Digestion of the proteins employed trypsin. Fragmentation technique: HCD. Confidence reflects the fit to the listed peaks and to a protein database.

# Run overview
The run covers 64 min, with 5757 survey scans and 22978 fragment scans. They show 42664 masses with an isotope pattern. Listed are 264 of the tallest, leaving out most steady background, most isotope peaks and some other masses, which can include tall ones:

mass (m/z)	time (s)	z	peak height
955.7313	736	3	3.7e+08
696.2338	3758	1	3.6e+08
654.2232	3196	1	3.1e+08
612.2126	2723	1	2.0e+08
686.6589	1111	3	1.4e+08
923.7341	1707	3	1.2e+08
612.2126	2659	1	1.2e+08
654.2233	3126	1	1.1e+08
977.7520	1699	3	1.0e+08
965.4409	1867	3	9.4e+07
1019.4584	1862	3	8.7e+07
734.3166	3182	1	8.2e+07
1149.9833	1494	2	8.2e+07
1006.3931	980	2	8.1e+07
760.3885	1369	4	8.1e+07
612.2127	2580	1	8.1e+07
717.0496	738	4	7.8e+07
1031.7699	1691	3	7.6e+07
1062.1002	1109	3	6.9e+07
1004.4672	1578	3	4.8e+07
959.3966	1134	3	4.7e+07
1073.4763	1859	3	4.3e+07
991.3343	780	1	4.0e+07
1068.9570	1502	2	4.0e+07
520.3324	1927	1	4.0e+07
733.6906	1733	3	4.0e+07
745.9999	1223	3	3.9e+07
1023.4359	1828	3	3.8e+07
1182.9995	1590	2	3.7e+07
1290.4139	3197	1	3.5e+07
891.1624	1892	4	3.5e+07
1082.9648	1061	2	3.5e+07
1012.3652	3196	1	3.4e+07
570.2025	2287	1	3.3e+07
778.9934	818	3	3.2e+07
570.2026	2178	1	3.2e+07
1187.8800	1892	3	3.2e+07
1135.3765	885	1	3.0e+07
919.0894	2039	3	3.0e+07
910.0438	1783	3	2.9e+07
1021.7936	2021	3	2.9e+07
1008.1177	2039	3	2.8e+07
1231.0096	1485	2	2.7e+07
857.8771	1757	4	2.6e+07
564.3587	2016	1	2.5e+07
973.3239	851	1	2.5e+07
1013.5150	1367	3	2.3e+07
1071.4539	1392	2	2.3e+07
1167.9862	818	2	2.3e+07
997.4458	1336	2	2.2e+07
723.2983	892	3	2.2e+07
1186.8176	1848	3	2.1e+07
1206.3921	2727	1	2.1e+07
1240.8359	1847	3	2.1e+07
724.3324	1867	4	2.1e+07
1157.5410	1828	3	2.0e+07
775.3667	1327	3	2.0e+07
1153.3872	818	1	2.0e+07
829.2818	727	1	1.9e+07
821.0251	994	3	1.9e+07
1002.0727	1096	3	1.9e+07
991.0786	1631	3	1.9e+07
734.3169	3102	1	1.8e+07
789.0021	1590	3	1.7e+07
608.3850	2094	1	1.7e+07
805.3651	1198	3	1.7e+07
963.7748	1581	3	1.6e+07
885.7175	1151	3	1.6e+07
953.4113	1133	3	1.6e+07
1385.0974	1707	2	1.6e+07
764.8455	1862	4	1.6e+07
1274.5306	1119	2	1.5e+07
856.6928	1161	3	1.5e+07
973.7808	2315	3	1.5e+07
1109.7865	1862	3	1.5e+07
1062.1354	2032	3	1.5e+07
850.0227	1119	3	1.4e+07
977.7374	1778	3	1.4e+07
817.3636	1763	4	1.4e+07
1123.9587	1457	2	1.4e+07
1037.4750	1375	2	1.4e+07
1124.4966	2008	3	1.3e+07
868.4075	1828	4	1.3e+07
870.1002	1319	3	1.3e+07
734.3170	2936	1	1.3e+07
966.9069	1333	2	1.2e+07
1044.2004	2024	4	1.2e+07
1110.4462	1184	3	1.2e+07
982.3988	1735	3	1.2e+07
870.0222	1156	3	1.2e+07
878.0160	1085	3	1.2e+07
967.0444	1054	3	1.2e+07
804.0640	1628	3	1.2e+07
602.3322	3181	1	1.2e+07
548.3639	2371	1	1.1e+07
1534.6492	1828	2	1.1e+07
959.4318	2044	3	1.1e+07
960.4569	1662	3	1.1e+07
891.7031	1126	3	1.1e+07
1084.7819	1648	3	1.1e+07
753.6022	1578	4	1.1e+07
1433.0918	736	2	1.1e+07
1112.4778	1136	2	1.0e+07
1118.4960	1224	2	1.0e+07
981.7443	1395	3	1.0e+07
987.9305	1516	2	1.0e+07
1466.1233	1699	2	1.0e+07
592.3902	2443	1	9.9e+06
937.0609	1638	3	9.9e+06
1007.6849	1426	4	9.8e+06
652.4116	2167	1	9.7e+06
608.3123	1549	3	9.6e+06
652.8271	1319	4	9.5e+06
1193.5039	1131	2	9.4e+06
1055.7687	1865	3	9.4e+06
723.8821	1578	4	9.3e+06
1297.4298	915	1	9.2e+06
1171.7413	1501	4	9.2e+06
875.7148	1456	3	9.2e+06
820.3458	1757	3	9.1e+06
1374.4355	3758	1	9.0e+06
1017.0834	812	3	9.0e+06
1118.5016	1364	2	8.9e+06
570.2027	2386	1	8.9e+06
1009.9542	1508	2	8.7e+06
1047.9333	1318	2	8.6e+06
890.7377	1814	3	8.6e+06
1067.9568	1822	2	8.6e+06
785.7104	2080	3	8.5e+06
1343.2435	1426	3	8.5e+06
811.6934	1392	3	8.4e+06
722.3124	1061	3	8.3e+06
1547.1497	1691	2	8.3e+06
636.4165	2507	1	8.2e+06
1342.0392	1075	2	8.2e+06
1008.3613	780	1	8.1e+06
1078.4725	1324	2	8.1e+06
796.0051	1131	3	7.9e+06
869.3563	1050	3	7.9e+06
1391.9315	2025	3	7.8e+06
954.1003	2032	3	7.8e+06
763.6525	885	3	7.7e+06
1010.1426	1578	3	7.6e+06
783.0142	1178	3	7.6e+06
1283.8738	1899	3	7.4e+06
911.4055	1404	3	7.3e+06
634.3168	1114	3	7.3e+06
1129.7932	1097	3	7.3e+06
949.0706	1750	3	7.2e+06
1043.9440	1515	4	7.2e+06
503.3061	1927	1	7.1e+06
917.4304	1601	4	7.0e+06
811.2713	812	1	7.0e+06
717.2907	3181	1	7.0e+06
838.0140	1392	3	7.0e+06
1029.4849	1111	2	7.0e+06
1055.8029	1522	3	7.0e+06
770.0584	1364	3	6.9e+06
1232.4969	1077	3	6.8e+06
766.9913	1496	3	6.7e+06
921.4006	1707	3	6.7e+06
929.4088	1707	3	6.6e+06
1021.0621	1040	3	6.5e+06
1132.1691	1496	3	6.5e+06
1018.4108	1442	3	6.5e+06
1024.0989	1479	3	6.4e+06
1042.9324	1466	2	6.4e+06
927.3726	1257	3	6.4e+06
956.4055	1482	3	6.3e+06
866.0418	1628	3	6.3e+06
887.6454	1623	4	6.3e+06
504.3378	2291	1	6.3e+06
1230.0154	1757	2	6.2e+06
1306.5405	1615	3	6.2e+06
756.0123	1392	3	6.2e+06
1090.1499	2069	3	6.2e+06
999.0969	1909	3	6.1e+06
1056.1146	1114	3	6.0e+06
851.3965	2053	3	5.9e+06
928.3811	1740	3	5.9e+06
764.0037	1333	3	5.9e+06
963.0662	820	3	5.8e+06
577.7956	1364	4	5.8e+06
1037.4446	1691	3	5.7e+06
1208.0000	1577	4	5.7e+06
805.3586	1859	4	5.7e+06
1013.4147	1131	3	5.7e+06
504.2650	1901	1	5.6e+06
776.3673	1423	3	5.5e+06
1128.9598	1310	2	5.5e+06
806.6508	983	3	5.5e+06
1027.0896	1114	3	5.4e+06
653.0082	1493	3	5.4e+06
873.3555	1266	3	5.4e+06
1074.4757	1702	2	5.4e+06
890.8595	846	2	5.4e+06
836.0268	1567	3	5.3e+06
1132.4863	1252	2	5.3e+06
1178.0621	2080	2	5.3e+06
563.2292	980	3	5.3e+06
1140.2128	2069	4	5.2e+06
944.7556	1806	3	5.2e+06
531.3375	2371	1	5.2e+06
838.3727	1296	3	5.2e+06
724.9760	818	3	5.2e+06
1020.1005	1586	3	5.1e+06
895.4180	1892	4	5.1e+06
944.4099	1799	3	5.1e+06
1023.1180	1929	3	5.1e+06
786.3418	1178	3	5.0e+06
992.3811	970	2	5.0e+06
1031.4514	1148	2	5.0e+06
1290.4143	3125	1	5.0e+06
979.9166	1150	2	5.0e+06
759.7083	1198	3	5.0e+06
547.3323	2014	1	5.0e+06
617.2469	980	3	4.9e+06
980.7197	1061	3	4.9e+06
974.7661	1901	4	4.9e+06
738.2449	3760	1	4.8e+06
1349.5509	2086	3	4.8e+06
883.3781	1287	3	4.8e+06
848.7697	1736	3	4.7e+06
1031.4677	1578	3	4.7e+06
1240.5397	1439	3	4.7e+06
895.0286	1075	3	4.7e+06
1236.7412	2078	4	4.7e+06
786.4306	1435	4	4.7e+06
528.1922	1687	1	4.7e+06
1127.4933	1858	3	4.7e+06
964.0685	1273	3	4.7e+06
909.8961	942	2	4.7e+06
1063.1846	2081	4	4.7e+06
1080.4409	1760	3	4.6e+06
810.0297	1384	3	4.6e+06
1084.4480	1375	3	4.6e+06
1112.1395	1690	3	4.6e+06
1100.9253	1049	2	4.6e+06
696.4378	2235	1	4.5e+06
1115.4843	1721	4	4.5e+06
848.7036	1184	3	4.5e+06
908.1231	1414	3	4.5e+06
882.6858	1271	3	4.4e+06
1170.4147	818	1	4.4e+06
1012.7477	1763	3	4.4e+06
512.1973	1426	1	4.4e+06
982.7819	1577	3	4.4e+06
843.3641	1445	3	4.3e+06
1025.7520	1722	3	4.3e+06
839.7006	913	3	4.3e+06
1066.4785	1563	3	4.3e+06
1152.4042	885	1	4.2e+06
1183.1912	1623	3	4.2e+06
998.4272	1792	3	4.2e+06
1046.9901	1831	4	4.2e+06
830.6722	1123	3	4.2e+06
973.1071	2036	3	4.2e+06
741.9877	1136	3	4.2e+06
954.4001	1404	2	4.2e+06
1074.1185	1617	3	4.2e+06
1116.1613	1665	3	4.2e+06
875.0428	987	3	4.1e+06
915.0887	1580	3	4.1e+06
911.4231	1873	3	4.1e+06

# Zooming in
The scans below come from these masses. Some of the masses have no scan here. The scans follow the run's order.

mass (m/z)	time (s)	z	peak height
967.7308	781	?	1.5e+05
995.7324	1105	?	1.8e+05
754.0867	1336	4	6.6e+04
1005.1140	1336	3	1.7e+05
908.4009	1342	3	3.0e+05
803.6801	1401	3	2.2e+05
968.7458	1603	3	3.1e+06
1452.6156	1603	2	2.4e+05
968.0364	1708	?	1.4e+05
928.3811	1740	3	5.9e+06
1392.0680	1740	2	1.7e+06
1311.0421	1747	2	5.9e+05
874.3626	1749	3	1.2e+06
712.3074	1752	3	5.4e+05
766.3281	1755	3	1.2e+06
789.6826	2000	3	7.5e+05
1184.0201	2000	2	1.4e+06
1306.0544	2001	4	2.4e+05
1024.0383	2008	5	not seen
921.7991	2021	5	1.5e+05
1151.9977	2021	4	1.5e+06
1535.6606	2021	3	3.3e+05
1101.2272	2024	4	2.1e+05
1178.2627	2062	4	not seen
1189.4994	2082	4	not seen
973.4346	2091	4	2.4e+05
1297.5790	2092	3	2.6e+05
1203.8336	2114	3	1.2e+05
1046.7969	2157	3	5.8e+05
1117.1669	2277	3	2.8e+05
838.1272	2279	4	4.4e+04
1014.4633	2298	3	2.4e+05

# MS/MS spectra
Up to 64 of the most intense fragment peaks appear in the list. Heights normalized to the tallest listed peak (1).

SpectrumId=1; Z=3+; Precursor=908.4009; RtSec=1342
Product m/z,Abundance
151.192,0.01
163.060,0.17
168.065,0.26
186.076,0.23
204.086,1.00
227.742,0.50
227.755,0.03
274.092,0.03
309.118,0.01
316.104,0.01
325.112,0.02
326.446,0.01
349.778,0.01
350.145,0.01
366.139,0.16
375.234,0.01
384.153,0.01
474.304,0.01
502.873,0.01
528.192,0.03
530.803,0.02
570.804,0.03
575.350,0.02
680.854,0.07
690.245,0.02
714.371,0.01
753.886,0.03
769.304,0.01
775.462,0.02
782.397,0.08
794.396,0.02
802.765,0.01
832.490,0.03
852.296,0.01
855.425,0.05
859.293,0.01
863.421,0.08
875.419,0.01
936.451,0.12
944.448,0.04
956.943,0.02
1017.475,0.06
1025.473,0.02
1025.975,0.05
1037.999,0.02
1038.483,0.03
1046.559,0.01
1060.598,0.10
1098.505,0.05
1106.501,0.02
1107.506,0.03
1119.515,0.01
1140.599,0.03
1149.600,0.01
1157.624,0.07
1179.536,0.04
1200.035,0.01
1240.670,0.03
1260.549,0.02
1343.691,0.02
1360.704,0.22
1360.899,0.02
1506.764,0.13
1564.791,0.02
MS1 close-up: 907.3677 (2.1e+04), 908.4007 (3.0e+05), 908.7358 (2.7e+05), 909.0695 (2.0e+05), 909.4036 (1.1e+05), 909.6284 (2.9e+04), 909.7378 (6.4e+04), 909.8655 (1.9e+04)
What it could be: {"NPN[Glycan:HexNAc3Hex5Fuc1]GTVTVISR": "90%"}
Interpreted peaks: 375.234 is y3 +ISR | 474.304 is y4 +V | 575.350 is y5 +T | 775.462 is y7 +TV | 832.490 is y8 +G | 309.118 is b3-NH3 | 168.065 is oxonium HexNAc-2H2O | 186.076 is oxonium HexNAc-H2O | 204.086 is oxonium HexNAc | 366.139 is oxonium HexHexNAc | 528.192 is oxonium Hex2HexNAc | 680.854 is Y1++ | 753.886 is Y1+Fuc++ | 782.397 is Y2++ | 855.425 is Y2+Fuc++ | 863.421 is Y3++ | 944.448 is Y4++ | 1025.473 is Y5++ | 1157.624 is Y0 | 1360.704 is Y1 | 1506.764 is Y1+Fuc

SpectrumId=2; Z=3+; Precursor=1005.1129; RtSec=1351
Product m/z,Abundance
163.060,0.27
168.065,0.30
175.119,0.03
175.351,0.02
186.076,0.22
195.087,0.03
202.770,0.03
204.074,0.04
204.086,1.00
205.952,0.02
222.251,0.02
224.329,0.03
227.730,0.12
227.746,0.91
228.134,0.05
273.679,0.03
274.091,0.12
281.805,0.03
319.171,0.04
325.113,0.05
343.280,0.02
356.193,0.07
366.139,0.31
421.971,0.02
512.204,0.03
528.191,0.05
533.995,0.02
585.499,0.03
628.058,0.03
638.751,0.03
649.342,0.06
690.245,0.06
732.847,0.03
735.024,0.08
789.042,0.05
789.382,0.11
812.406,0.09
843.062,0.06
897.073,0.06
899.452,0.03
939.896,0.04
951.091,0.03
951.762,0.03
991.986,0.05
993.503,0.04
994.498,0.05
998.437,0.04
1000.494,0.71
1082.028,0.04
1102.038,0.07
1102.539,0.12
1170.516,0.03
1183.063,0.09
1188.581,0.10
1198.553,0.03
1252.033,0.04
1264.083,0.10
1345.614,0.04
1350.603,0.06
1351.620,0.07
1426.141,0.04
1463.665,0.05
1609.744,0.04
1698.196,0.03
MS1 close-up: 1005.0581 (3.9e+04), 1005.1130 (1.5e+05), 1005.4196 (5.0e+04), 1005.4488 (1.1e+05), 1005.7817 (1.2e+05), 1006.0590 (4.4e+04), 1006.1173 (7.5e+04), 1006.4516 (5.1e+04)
What it could be: {"VQQVGHYPPANSSLGSR with an N-glycan of about 1216 Da, composition not settled": "90%"}
Interpreted peaks: 175.119 is y1 +R | 319.171 is y3 +GS | 228.134 is b2 +VQ | 356.193 is b3 +Q | 649.342 is b6 +VGH | 812.406 is b7 +Y | 168.065 is oxonium HexNAc-2H2O | 186.076 is oxonium HexNAc-H2O | 204.086 is oxonium HexNAc | 366.139 is oxonium HexHexNAc | 528.191 is oxonium Hex2HexNAc | 735.024 is Y2+++ | 789.042 is Y3+++ | 843.062 is Y4+++ | 897.073 is Y5+++ | 1000.494 is Y1++ | 1102.038 is Y2++ | 1183.063 is Y3++ | 1264.083 is Y4++ | 195.087 is int GH | 789.382 is Y3+++ isotope | 1102.539 is Y2++ isotope

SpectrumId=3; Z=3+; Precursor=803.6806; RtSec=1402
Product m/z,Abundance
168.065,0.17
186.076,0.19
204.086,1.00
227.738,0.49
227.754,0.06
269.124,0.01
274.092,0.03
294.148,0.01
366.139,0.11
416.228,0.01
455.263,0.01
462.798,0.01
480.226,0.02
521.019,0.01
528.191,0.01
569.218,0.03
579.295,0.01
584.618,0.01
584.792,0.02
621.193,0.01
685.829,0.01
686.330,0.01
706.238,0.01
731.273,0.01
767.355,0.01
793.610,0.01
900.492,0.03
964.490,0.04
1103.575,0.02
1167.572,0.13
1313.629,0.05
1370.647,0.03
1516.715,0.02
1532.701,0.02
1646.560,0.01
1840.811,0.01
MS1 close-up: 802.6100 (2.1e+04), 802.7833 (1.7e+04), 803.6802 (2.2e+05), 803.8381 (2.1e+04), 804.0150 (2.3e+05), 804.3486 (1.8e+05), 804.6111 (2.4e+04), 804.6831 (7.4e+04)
What it could be: {"N[Glycan:HexNAc4Hex3Fuc1]ATVVWM[Oxidation]K": "90%"}
Interpreted peaks: 294.148 is y2 +M[Oxidation]K | 480.226 is y3 +W | 579.295 is y4 +V | 416.228 is y3-CH4SO | 269.124 is b3-H2O | 168.065 is oxonium HexNAc-2H2O | 186.076 is oxonium HexNAc-H2O | 204.086 is oxonium HexNAc | 366.139 is oxonium HexHexNAc | 528.191 is oxonium Hex2HexNAc | 685.829 is Y2++ | 964.490 is Y0 | 1167.572 is Y1 | 1313.629 is Y1+Fuc | 1370.647 is Y2 | 1516.715 is Y2+Fuc | 1532.701 is Y3 | 686.330 is Y2++ isotope

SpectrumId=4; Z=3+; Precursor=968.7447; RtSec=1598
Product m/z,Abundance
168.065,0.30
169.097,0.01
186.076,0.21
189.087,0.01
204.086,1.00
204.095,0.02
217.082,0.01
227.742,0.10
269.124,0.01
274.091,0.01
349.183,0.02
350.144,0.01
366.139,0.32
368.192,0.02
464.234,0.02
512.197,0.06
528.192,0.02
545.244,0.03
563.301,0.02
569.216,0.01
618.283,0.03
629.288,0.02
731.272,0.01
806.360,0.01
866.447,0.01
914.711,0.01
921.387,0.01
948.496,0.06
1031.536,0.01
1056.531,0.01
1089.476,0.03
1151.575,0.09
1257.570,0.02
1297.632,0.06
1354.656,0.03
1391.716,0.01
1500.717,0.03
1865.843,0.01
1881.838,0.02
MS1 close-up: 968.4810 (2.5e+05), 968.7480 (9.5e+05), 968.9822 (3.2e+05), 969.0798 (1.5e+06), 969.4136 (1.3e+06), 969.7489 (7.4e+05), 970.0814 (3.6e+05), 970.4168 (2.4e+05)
What it could be: {"NATVVWMK, glycosylated (about 1956 Da of glycan, composition uncertain)": "90%"}
Interpreted peaks: 464.234 is y3 +WMK | 563.301 is y4 +V | 269.124 is b3-H2O | 368.192 is b4-H2O | 168.065 is oxonium HexNAc-2H2O | 186.076 is oxonium HexNAc-H2O | 204.086 is oxonium HexNAc | 366.139 is oxonium HexHexNAc | 512.197 is oxonium HexHexNAcFuc | 528.192 is oxonium Hex2HexNAc | 948.496 is Y0 | 1151.575 is Y1 | 1297.632 is Y1+Fuc | 1354.656 is Y2 | 1500.717 is Y2+Fuc

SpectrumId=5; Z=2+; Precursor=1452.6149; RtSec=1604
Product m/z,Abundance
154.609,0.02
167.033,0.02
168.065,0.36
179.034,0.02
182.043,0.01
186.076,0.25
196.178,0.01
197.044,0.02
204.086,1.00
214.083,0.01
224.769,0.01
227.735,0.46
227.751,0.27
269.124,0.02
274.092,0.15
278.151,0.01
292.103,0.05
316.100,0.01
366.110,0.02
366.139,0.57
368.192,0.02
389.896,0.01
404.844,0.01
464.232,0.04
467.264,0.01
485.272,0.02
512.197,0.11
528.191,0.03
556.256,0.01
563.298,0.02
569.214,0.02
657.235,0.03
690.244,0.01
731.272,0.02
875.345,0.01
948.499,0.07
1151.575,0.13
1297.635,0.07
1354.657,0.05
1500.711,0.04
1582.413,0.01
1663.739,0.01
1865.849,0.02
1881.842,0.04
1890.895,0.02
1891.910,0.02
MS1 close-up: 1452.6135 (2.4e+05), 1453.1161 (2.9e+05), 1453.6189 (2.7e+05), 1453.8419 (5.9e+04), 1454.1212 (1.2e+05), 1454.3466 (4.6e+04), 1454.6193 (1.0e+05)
What it could be: {"NATVVWMK carrying about 1956 Da of N-glycan of unsettled composition": "90%"}
Interpreted peaks: 278.151 is y2 +MK | 464.232 is y3 +W | 563.298 is y4 +V | 485.272 is b5 | 269.124 is b3-H2O | 368.192 is b4-H2O | 467.264 is b5-H2O | 168.065 is oxonium HexNAc-2H2O | 186.076 is oxonium HexNAc-H2O | 204.086 is oxonium HexNAc | 366.139 is oxonium HexHexNAc | 512.197 is oxonium HexHexNAcFuc | 528.191 is oxonium Hex2HexNAc | 948.499 is Y0 | 1151.575 is Y1 | 1297.635 is Y1+Fuc | 1354.657 is Y2 | 1500.711 is Y2+Fuc

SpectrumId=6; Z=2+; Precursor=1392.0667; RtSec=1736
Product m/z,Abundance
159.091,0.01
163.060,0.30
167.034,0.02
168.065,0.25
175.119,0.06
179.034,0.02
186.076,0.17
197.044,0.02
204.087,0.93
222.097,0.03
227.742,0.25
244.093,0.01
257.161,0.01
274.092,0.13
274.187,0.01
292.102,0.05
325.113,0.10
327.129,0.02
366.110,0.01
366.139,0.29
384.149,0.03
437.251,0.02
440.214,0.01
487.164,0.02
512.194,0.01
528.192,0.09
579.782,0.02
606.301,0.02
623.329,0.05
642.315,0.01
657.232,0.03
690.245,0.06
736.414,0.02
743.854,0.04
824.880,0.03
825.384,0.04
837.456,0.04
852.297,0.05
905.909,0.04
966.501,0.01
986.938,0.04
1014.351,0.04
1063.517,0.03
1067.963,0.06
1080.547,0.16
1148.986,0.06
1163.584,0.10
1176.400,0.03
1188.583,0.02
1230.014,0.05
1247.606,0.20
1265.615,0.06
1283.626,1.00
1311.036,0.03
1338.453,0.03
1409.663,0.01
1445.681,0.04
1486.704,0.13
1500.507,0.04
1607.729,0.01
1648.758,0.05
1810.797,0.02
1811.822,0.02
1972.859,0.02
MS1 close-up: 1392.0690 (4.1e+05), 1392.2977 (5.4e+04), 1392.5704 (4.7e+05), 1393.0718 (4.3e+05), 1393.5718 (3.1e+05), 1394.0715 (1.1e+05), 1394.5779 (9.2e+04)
What it could be: {"NETIWYVR, glycosylated (about 1703 Da of glycan, composition uncertain)": "90%"}
Interpreted peaks: 175.119 is y1 +R | 274.187 is y2 +V | 437.251 is y3 +Y | 623.329 is y4 +W | 736.414 is y5 +I | 837.456 is y6 +T | 966.501 is y7 +E | 244.093 is b2 +NE | 257.161 is y2-NH3 | 606.301 is y4-NH3 | 327.129 is b3-H2O | 440.214 is b4-H2O | 168.065 is oxonium HexNAc-2H2O | 186.076 is oxonium HexNAc-H2O | 204.087 is oxonium HexNAc | 366.139 is oxonium HexHexNAc | 528.192 is oxonium Hex2HexNAc | 642.315 is Y1++ | 743.854 is Y2++ | 824.880 is Y3++ | 905.909 is Y4++ | 986.938 is Y5++ | 1080.547 is Y0 | 1283.626 is Y1 | 1486.704 is Y2 | 1648.758 is Y3 | 1810.797 is Y4 | 1972.859 is Y5 | 159.091 is imm W | 825.384 is Y3++ isotope

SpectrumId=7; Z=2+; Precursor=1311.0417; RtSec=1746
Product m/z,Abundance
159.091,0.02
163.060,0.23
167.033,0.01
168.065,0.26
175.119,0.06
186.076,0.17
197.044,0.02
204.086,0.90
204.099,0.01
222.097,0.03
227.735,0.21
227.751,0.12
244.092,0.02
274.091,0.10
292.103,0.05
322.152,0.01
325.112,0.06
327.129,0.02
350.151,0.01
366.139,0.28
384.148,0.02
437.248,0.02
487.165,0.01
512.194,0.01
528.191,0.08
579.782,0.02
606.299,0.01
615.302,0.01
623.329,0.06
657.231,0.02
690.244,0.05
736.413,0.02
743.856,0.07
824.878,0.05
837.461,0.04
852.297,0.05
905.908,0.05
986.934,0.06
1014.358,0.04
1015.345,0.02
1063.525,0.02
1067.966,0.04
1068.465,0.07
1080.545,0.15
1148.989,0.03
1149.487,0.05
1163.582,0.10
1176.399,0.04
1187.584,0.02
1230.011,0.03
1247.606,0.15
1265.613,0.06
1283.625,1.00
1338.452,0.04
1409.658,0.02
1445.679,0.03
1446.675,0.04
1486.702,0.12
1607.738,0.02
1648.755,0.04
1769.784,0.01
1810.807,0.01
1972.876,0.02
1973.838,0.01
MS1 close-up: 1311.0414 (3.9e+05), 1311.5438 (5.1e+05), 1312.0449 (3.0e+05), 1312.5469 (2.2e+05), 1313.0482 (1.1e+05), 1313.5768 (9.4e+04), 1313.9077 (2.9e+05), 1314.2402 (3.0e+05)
What it could be: {"NETIWYVR plus an N-glycan near 1541 Da; its composition is open": "90%"}
Interpreted peaks: 175.119 is y1 +R | 437.248 is y3 +YV | 623.329 is y4 +W | 736.413 is y5 +I | 837.461 is y6 +T | 244.092 is b2 +NE | 606.299 is y4-NH3 | 327.129 is b3-H2O | 168.065 is oxonium HexNAc-2H2O | 186.076 is oxonium HexNAc-H2O | 204.086 is oxonium HexNAc | 366.139 is oxonium HexHexNAc | 528.191 is oxonium Hex2HexNAc | 743.856 is Y2++ | 824.878 is Y3++ | 905.908 is Y4++ | 986.934 is Y5++ | 1080.545 is Y0 | 1283.625 is Y1 | 1486.702 is Y2 | 1648.755 is Y3 | 1810.807 is Y4 | 1972.876 is Y5 | 322.152 is int WY-CO | 350.151 is int WY | 159.091 is imm W

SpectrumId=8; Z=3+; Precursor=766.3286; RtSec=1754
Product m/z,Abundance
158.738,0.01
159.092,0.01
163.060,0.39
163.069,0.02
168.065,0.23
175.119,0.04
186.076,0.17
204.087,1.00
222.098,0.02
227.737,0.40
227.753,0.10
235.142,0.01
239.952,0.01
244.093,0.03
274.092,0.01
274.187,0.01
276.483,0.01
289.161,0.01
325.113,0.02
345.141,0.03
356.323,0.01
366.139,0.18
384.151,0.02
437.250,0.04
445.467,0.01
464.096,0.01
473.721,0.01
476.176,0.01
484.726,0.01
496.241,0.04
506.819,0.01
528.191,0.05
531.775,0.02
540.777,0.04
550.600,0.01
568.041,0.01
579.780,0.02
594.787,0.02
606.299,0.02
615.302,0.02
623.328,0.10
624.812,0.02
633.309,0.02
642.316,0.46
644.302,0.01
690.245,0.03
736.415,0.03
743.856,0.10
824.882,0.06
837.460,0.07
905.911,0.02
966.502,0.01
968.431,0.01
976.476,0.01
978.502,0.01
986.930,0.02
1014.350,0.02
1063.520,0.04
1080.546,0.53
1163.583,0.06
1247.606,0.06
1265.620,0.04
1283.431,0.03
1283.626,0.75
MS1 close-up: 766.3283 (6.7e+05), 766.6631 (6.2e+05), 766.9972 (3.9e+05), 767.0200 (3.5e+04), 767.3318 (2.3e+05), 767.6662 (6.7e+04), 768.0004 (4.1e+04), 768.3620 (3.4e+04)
What it could be: {"N[Glycan:HexNAc2Hex5]ETIWYVR": "90%"}
Interpreted peaks: 175.119 is y1 +R | 274.187 is y2 +V | 437.250 is y3 +Y | 623.328 is y4 +W | 736.415 is y5 +I | 837.460 is y6 +T | 966.502 is y7 +E | 244.093 is b2 +NE | 345.141 is b3 +T | 644.302 is b5 +IW | 606.299 is y4-NH3 | 168.065 is oxonium HexNAc-2H2O | 186.076 is oxonium HexNAc-H2O | 204.087 is oxonium HexNAc | 366.139 is oxonium HexHexNAc | 496.241 is Y2+++ | 528.191 is oxonium Hex2HexNAc | 540.777 is Y0++ | 642.316 is Y1++ | 743.856 is Y2++ | 824.882 is Y3++ | 905.911 is Y4++ | 986.930 is Y5++ | 1080.546 is Y0 | 1283.626 is Y1 | 159.092 is imm W

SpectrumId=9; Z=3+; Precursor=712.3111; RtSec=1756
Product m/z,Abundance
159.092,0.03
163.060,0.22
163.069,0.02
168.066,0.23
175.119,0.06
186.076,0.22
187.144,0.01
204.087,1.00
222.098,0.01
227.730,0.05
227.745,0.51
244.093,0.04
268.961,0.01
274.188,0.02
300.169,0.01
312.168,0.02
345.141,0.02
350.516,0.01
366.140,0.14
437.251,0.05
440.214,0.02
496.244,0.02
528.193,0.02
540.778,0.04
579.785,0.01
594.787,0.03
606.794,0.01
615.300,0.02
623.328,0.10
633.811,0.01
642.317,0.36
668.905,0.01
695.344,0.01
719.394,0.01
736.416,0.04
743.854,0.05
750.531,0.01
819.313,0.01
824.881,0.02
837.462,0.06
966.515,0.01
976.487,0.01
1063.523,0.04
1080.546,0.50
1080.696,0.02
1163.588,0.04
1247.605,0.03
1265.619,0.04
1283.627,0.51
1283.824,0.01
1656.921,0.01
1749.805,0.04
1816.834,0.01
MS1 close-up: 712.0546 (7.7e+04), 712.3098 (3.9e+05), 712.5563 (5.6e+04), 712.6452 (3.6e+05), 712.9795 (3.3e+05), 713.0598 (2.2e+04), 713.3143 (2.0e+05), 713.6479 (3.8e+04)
What it could be: {"N[Glycan:HexNAc2Hex4]ETIWYVR": "90%"}
Interpreted peaks: 175.119 is y1 +R | 274.188 is y2 +V | 437.251 is y3 +Y | 623.328 is y4 +W | 312.168 is y4++ | 736.416 is y5 +I | 837.462 is y6 +T | 244.093 is b2 +NE | 345.141 is b3 +T | 719.394 is y5-NH3 | 440.214 is b4-H2O | 168.066 is oxonium HexNAc-2H2O | 186.076 is oxonium HexNAc-H2O | 204.087 is oxonium HexNAc | 366.140 is oxonium HexHexNAc | 496.244 is Y2+++ | 528.193 is oxonium Hex2HexNAc | 540.778 is Y0++ | 642.317 is Y1++ | 743.854 is Y2++ | 824.881 is Y3++ | 1080.546 is Y0 | 1283.627 is Y1 | 300.169 is int IW | 159.092 is imm W

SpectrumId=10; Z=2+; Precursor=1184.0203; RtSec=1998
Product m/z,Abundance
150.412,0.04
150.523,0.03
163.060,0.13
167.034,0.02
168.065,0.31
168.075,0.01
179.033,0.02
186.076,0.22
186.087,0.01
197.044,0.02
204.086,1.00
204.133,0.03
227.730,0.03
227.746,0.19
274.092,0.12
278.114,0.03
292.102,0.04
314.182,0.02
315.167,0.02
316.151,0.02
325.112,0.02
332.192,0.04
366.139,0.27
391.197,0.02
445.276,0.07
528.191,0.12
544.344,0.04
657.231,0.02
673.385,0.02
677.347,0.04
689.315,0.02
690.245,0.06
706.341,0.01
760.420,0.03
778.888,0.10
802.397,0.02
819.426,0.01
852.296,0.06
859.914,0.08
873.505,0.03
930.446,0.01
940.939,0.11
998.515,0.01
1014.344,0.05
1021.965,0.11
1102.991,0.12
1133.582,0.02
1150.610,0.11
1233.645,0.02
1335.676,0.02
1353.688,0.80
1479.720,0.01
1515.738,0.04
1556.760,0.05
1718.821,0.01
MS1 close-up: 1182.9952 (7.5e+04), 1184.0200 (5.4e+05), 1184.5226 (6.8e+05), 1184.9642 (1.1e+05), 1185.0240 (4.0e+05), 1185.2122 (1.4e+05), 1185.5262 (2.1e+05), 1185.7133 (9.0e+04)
What it could be: {"YNLSEVLQGK with an N-glycan of about 1216 Da, composition not settled": "90%"}
Interpreted peaks: 204.133 is y2 +GK | 332.192 is y3 +Q | 445.276 is y4 +L | 544.344 is y5 +V | 673.385 is y6 +E | 760.420 is y7 +S | 873.505 is y8 +L | 278.114 is b2 +YN | 391.197 is b3 +L | 706.341 is b6 +SEV | 819.426 is b7 +L | 314.182 is y3-H2O | 315.167 is y3-NH3 | 689.315 is b6-NH3 | 802.397 is b7-NH3 | 930.446 is b8-NH3 | 168.065 is oxonium HexNAc-2H2O | 186.076 is oxonium HexNAc-H2O | 204.086 is oxonium HexNAc | 366.139 is oxonium HexHexNAc | 528.191 is oxonium Hex2HexNAc | 677.347 is Y1++ | 778.888 is Y2++ | 859.914 is Y3++ | 940.939 is Y4++ | 1021.965 is Y5++ | 1150.610 is Y0 | 1353.688 is Y1 | 1556.760 is Y2 | 1718.821 is Y3 | 186.087 is int QG | 316.151 is int SEV

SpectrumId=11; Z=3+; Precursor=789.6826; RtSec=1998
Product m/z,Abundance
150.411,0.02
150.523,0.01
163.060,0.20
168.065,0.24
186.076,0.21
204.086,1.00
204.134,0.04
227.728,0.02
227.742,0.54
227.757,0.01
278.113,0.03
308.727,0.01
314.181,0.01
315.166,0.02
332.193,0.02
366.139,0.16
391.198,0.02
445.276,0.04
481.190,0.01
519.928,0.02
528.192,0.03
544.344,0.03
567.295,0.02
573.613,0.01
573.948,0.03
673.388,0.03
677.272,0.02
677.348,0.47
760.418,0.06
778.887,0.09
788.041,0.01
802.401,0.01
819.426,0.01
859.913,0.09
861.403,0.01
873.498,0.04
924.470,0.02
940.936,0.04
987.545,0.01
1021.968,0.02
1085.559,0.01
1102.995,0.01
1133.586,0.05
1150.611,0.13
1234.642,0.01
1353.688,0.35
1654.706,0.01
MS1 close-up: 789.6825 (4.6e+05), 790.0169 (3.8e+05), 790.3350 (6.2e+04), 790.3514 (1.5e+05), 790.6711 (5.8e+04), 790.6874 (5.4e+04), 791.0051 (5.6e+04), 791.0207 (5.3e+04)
What it could be: {"YN[Glycan:HexNAc2Hex5]LSEVLQGK": "90%"}
Interpreted peaks: 204.134 is y2 +GK | 332.193 is y3 +Q | 445.276 is y4 +L | 544.344 is y5 +V | 673.388 is y6 +E | 760.418 is y7 +S | 873.498 is y8 +L | 987.545 is y9 +N | 278.113 is b2 +YN | 391.198 is b3 +L | 819.426 is b7 | 314.181 is y3-H2O | 315.166 is y3-NH3 | 802.401 is b7-NH3 | 168.065 is oxonium HexNAc-2H2O | 186.076 is oxonium HexNAc-H2O | 204.086 is oxonium HexNAc | 366.139 is oxonium HexHexNAc | 528.192 is oxonium Hex2HexNAc | 573.613 is Y3+++ | 677.348 is Y1++ | 778.887 is Y2++ | 859.913 is Y3++ | 940.936 is Y4++ | 1021.968 is Y5++ | 1150.611 is Y0 | 1353.688 is Y1 | 573.948 is Y3+++ isotope

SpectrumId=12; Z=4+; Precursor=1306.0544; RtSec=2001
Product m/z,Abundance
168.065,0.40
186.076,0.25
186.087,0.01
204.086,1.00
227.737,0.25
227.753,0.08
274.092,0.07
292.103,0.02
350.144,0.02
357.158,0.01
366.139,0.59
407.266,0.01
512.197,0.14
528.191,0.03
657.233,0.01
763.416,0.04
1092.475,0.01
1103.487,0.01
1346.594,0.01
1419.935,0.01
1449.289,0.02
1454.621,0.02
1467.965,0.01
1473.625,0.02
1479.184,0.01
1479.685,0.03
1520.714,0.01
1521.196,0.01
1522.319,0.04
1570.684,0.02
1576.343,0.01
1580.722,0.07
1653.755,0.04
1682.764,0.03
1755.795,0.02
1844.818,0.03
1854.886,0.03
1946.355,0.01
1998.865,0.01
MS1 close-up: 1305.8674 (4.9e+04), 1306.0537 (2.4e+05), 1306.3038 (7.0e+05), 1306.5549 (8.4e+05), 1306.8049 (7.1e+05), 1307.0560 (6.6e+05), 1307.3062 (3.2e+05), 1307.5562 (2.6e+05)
What it could be: unknown

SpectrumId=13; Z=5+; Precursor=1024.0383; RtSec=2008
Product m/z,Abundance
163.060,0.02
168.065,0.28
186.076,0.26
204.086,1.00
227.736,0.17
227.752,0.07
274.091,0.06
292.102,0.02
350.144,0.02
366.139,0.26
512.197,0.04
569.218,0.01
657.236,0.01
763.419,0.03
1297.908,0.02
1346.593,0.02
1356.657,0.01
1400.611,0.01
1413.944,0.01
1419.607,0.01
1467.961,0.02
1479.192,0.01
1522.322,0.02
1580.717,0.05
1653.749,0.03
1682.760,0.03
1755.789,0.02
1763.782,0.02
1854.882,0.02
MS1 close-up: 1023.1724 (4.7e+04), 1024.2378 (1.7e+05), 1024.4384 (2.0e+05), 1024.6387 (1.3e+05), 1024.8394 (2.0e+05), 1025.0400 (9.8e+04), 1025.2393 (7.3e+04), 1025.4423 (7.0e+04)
What it could be: not identified

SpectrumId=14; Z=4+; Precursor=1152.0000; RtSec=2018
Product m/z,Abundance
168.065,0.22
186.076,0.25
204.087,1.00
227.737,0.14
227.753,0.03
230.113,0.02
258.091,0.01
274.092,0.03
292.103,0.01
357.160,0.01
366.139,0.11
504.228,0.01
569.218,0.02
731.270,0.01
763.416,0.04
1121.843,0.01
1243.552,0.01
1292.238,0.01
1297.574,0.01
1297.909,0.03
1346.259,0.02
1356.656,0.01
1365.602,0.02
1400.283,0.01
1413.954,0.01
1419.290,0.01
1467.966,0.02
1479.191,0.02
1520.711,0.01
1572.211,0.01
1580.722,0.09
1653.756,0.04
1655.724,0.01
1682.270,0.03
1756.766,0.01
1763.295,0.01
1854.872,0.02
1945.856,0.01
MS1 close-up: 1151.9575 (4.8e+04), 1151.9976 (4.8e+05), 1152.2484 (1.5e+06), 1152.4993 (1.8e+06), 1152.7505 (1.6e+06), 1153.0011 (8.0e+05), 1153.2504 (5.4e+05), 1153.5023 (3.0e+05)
What it could be: not identified

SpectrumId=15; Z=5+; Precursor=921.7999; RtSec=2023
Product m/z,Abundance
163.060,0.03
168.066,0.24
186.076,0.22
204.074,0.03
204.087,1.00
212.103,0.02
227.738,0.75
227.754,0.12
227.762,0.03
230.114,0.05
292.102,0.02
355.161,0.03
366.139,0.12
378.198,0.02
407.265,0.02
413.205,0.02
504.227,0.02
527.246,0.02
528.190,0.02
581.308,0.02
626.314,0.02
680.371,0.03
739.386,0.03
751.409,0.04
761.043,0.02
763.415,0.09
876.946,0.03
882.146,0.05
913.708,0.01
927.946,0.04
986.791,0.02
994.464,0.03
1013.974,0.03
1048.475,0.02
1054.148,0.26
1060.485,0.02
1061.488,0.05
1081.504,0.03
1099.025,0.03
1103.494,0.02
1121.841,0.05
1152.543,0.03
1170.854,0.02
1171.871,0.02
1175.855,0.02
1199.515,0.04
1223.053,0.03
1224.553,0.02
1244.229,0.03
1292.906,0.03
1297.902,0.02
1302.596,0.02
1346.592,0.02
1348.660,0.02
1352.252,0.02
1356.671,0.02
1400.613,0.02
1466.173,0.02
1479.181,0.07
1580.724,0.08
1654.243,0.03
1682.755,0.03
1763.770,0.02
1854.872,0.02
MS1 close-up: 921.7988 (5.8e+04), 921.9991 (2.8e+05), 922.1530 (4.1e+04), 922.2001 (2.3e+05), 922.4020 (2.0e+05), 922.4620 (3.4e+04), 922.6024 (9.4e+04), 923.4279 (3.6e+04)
What it could be: {"TQLGNC[Carbamidomethyl]SGIGDPTHYGYSTGQPC[Carbamidomethyl]VFIK with an N-glycan of about 1648 Da, composition not settled": "90%"}
Interpreted peaks: 407.265 is y3 +FIK | 763.415 is y6 +PC[Carbamidomethyl]V | 1356.671 is y12 | 1854.872 is y16 | 927.946 is y16++ | 1013.974 is y18++ +GD | 1099.025 is y20++ +GI | 230.114 is b2 +TQ | 1103.494 is b11 | 1061.488 is y19-H2O++ | 212.103 is b2-H2O | 168.066 is oxonium HexNAc-2H2O | 186.076 is oxonium HexNAc-H2O | 204.087 is oxonium HexNAc | 366.139 is oxonium HexHexNAc | 528.190 is oxonium Hex2HexNAc | 882.146 is Y3++++ | 1054.148 is Y1+++ | 1121.841 is Y2+++ | 1175.855 is Y3+++ | 1479.181 is Y0++ | 1580.724 is Y1++ | 504.227 is int PC[Carbamidomethyl]VF

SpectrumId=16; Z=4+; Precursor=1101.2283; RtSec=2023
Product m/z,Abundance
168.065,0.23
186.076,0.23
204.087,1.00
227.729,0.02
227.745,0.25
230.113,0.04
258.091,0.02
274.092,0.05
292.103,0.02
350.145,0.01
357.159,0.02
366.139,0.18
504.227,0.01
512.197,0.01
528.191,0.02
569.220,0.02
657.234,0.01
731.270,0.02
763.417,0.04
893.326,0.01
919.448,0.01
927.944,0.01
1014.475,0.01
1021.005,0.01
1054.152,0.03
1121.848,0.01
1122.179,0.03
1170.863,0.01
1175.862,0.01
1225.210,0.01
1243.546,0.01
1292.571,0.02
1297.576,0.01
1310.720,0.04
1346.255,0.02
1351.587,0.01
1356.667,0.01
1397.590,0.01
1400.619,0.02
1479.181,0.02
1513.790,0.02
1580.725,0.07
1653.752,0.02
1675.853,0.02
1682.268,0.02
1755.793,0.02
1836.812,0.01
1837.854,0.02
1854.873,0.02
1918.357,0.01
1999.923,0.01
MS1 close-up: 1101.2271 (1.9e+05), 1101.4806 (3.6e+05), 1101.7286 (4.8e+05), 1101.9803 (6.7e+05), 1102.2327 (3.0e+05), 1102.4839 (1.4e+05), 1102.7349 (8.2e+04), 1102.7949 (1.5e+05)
What it could be: no reliable match

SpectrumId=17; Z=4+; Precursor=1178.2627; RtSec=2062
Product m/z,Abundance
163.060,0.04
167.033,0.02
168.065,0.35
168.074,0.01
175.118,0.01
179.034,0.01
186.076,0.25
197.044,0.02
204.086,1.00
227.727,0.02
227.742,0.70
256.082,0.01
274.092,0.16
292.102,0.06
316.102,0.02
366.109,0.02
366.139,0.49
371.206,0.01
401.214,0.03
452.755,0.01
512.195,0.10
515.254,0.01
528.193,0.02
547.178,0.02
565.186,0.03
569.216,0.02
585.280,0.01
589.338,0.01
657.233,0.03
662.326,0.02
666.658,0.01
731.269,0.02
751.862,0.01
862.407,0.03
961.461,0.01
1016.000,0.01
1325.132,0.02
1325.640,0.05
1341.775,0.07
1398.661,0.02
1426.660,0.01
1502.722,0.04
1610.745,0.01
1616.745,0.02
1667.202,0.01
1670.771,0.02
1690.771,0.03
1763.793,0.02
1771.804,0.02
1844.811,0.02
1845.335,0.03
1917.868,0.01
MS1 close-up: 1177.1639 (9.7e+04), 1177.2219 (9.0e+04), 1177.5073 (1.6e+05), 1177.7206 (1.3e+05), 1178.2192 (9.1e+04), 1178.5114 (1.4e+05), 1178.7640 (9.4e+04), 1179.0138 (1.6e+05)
What it could be: {"SDVLN[Glycan:HexNAc5Hex5Fuc1NeuAc1]TSLNPTSQQVAEFNPER as its M+1 isotope": "90%"}
Interpreted peaks: 175.118 is y1 +R | 401.214 is y3 +PE | 515.254 is y4 +N | 662.326 is y5 +F | 862.407 is y7 +AE | 961.461 is y8 +V | 1502.722 is y13 | 751.862 is y13++ | 1616.745 is y14 +N | 168.065 is oxonium HexNAc-2H2O | 186.076 is oxonium HexNAc-H2O | 204.086 is oxonium HexNAc | 274.092 is oxonium NeuAc-H2O | 292.102 is oxonium NeuAc | 366.139 is oxonium HexHexNAc | 512.195 is oxonium HexHexNAcFuc | 528.193 is oxonium Hex2HexNAc | 657.233 is oxonium HexHexNAcNeuAc | 1325.132 is Y1++ | 1426.660 is Y2++ | 1325.640 is Y1++ isotope

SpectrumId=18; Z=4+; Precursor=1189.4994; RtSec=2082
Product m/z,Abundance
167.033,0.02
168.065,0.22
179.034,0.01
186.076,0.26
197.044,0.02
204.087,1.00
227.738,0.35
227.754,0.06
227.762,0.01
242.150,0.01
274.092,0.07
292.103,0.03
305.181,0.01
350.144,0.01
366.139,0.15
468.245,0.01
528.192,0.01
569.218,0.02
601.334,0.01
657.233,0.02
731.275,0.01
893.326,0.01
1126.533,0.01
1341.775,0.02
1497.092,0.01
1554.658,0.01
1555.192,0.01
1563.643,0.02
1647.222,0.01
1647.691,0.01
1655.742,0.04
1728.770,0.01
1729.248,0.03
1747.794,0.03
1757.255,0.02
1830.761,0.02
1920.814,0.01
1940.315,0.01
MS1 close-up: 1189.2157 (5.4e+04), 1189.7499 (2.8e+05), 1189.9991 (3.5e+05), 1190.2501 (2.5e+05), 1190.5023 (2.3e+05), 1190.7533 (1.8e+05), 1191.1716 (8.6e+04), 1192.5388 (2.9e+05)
What it could be: unidentified

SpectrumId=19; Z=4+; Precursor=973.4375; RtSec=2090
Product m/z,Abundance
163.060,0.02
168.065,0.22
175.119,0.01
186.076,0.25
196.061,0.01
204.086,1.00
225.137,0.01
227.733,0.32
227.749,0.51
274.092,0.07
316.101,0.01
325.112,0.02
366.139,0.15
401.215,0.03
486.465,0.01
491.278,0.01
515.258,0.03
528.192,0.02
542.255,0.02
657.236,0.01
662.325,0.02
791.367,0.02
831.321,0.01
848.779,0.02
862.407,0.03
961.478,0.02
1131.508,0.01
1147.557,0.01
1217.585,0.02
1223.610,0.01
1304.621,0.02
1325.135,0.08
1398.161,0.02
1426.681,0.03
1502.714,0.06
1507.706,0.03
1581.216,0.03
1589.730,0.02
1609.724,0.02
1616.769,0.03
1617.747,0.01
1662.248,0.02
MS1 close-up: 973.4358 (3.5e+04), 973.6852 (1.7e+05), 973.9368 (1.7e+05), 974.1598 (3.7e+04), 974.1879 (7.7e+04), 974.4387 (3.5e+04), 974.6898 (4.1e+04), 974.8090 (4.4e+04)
What it could be: {"SDVLN[Glycan:HexNAc4Hex3Fuc1]TSLNPTSQQVAEFNPER": "90%"}
Interpreted peaks: 175.119 is y1 +R | 401.215 is y3 +PE | 515.258 is y4 +N | 662.325 is y5 +F | 791.367 is y6 +E | 862.407 is y7 +A | 961.478 is y8 +V | 1217.585 is y10 +QQ | 1304.621 is y11 +S | 1502.714 is y13 +PT | 1616.769 is y14 +N | 168.065 is oxonium HexNAc-2H2O | 186.076 is oxonium HexNAc-H2O | 204.086 is oxonium HexNAc | 366.139 is oxonium HexHexNAc | 528.192 is oxonium Hex2HexNAc | 1223.610 is Y0++ | 1325.135 is Y1++ | 1398.161 is Y1+Fuc++ | 1426.681 is Y2++ | 1507.706 is Y3++ | 542.255 is int PTSQQ

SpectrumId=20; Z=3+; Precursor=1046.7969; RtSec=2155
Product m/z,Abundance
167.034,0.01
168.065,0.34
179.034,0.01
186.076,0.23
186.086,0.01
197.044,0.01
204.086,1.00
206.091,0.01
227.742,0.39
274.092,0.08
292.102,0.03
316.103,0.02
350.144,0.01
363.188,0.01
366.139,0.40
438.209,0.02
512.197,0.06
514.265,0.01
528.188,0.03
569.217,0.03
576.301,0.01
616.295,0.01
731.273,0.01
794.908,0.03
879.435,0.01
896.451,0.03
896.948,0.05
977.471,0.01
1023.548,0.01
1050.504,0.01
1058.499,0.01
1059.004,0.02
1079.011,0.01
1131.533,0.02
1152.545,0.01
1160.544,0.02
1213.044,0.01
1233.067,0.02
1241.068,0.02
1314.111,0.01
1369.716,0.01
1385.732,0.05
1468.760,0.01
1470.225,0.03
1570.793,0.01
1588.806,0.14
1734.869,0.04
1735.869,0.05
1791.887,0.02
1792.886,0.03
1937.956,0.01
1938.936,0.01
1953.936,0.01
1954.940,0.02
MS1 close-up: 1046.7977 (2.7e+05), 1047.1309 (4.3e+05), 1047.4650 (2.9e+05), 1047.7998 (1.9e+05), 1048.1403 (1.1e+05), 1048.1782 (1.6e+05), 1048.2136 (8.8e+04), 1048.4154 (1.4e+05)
What it could be: not identified

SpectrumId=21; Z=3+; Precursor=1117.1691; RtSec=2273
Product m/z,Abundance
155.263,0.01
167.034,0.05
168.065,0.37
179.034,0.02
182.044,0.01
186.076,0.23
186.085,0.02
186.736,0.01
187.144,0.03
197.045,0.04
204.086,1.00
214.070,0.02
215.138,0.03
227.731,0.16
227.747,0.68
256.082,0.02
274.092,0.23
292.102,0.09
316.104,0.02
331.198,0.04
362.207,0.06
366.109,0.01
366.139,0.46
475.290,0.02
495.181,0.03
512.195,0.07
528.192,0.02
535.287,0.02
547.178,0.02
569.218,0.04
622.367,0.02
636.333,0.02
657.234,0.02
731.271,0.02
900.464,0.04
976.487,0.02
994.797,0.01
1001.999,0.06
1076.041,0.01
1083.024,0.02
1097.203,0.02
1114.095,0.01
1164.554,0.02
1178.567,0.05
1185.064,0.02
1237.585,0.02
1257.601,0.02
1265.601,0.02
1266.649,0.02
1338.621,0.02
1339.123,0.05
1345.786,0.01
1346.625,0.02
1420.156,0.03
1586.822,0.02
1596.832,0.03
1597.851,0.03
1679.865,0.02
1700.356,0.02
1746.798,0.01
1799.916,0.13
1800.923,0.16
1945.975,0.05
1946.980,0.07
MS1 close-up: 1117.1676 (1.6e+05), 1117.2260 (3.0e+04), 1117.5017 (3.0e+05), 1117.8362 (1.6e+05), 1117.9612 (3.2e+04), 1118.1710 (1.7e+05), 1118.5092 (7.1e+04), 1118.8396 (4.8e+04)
What it could be: {"TLFLFPNQTGFPSK plus an N-glycan near 1753 Da; its composition is open": "90%"}
Interpreted peaks: 331.198 is y3 +PSK | 535.287 is y5 +GF | 636.333 is y6 +T | 215.138 is b2 +TL | 362.207 is b3 +F | 475.290 is b4 +L | 1266.649 is b11 | 187.144 is a2 | 168.065 is oxonium HexNAc-2H2O | 186.076 is oxonium HexNAc-H2O | 204.086 is oxonium HexNAc | 366.139 is oxonium HexHexNAc | 512.195 is oxonium HexHexNAcFuc | 528.192 is oxonium Hex2HexNAc | 900.464 is Y1++ | 1001.999 is Y2++ | 1083.024 is Y3++ | 1596.832 is Y0 | 1799.916 is Y1 | 1945.975 is Y1+Fuc | 1800.923 is Y1 isotope | 1946.980 is Y1+Fuc isotope

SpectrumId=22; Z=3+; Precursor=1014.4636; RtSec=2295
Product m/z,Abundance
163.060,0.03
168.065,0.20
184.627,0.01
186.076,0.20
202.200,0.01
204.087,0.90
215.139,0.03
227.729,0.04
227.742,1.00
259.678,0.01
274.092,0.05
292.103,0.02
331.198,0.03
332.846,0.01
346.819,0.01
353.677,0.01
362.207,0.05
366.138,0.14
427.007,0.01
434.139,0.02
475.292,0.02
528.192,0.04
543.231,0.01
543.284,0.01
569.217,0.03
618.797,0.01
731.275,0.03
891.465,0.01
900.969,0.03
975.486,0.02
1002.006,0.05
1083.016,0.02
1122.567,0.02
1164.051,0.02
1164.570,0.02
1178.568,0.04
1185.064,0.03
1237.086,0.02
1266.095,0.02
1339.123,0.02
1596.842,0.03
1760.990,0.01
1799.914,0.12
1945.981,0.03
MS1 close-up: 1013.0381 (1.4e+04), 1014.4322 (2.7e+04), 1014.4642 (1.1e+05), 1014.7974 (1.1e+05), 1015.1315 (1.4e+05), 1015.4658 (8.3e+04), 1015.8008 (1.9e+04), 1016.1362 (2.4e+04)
What it could be: {"TLFLFPNQTGFPSK, glycosylated (about 1445 Da of glycan, composition uncertain)": "90%"}
Interpreted peaks: 331.198 is y3 +PSK | 975.486 is y9 | 1122.567 is y10 +F | 215.139 is b2 +TL | 362.207 is b3 +F | 475.292 is b4 +L | 168.065 is oxonium HexNAc-2H2O | 186.076 is oxonium HexNAc-H2O | 204.087 is oxonium HexNAc | 366.138 is oxonium HexHexNAc | 528.192 is oxonium Hex2HexNAc | 1002.006 is Y2++ | 1164.051 is Y4++ | 1596.842 is Y0 | 1799.914 is Y1 | 1945.981 is Y1+Fuc

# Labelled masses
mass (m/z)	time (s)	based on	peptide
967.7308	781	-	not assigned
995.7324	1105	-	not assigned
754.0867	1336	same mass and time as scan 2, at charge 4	VQQVGHYPPANSSLGSR, glycosylated (about 1216 Da of glycan, composition uncertain)
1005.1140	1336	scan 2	VQQVGHYPPANSSLGSR with an N-glycan of about 1216 Da, composition not settled
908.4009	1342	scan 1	NPN[Glycan:HexNAc3Hex5Fuc1]GTVTVISR
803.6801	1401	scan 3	N[Glycan:HexNAc4Hex3Fuc1]ATVVWM[Oxidation]K
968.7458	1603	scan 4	NATVVWMK with an N-glycan of about 1956 Da, composition not settled
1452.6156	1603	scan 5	NATVVWMK with an N-glycan of about 1956 Da, composition not settled
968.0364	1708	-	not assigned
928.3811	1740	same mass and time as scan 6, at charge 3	NETIWYVR, glycosylated (about 1703 Da of glycan, composition uncertain)
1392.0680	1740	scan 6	NETIWYVR plus an N-glycan near 1703 Da; its composition is open
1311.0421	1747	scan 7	NETIWYVR plus an N-glycan near 1541 Da; its composition is open
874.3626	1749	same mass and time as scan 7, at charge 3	NETIWYVR with an N-glycan of about 1541 Da, composition not settled
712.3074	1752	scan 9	N[Glycan:HexNAc2Hex4]ETIWYVR
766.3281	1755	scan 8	N[Glycan:HexNAc2Hex5]ETIWYVR
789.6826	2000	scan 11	YN[Glycan:HexNAc2Hex5]LSEVLQGK
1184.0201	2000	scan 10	YNLSEVLQGK carrying about 1216 Da of N-glycan of unsettled composition
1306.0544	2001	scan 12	not assigned
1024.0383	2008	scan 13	not assigned
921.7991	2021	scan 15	TQLGNC[Carbamidomethyl]SGIGDPTHYGYSTGQPC[Carbamidomethyl]VFIK with an N-glycan of about 1648 Da, composition not settled
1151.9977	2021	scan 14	not assigned
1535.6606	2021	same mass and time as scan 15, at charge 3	TQLGNC[Carbamidomethyl]SGIGDPTHYGYSTGQPC[Carbamidomethyl]VFIK, glycosylated (about 1648 Da of glycan, composition uncertain)
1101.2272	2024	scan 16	not assigned
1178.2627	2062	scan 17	SDVLN[Glycan:HexNAc5Hex5Fuc1NeuAc1]TSLNPTSQQVAEFNPER as its M+1 isotope
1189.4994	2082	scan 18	not assigned
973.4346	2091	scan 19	SDVLN[Glycan:HexNAc4Hex3Fuc1]TSLNPTSQQVAEFNPER
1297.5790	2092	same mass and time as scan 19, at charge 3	SDVLN[Glycan:HexNAc4Hex3Fuc1]TSLNPTSQQVAEFNPER
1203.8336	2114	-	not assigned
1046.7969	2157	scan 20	not assigned
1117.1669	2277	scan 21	TLFLFPNQTGFPSK plus an N-glycan near 1753 Da; its composition is open
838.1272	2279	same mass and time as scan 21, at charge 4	TLFLFPNQTGFPSK plus an N-glycan near 1753 Da; its composition is open
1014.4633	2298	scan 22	TLFLFPNQTGFPSK with an N-glycan of about 1445 Da, composition not settled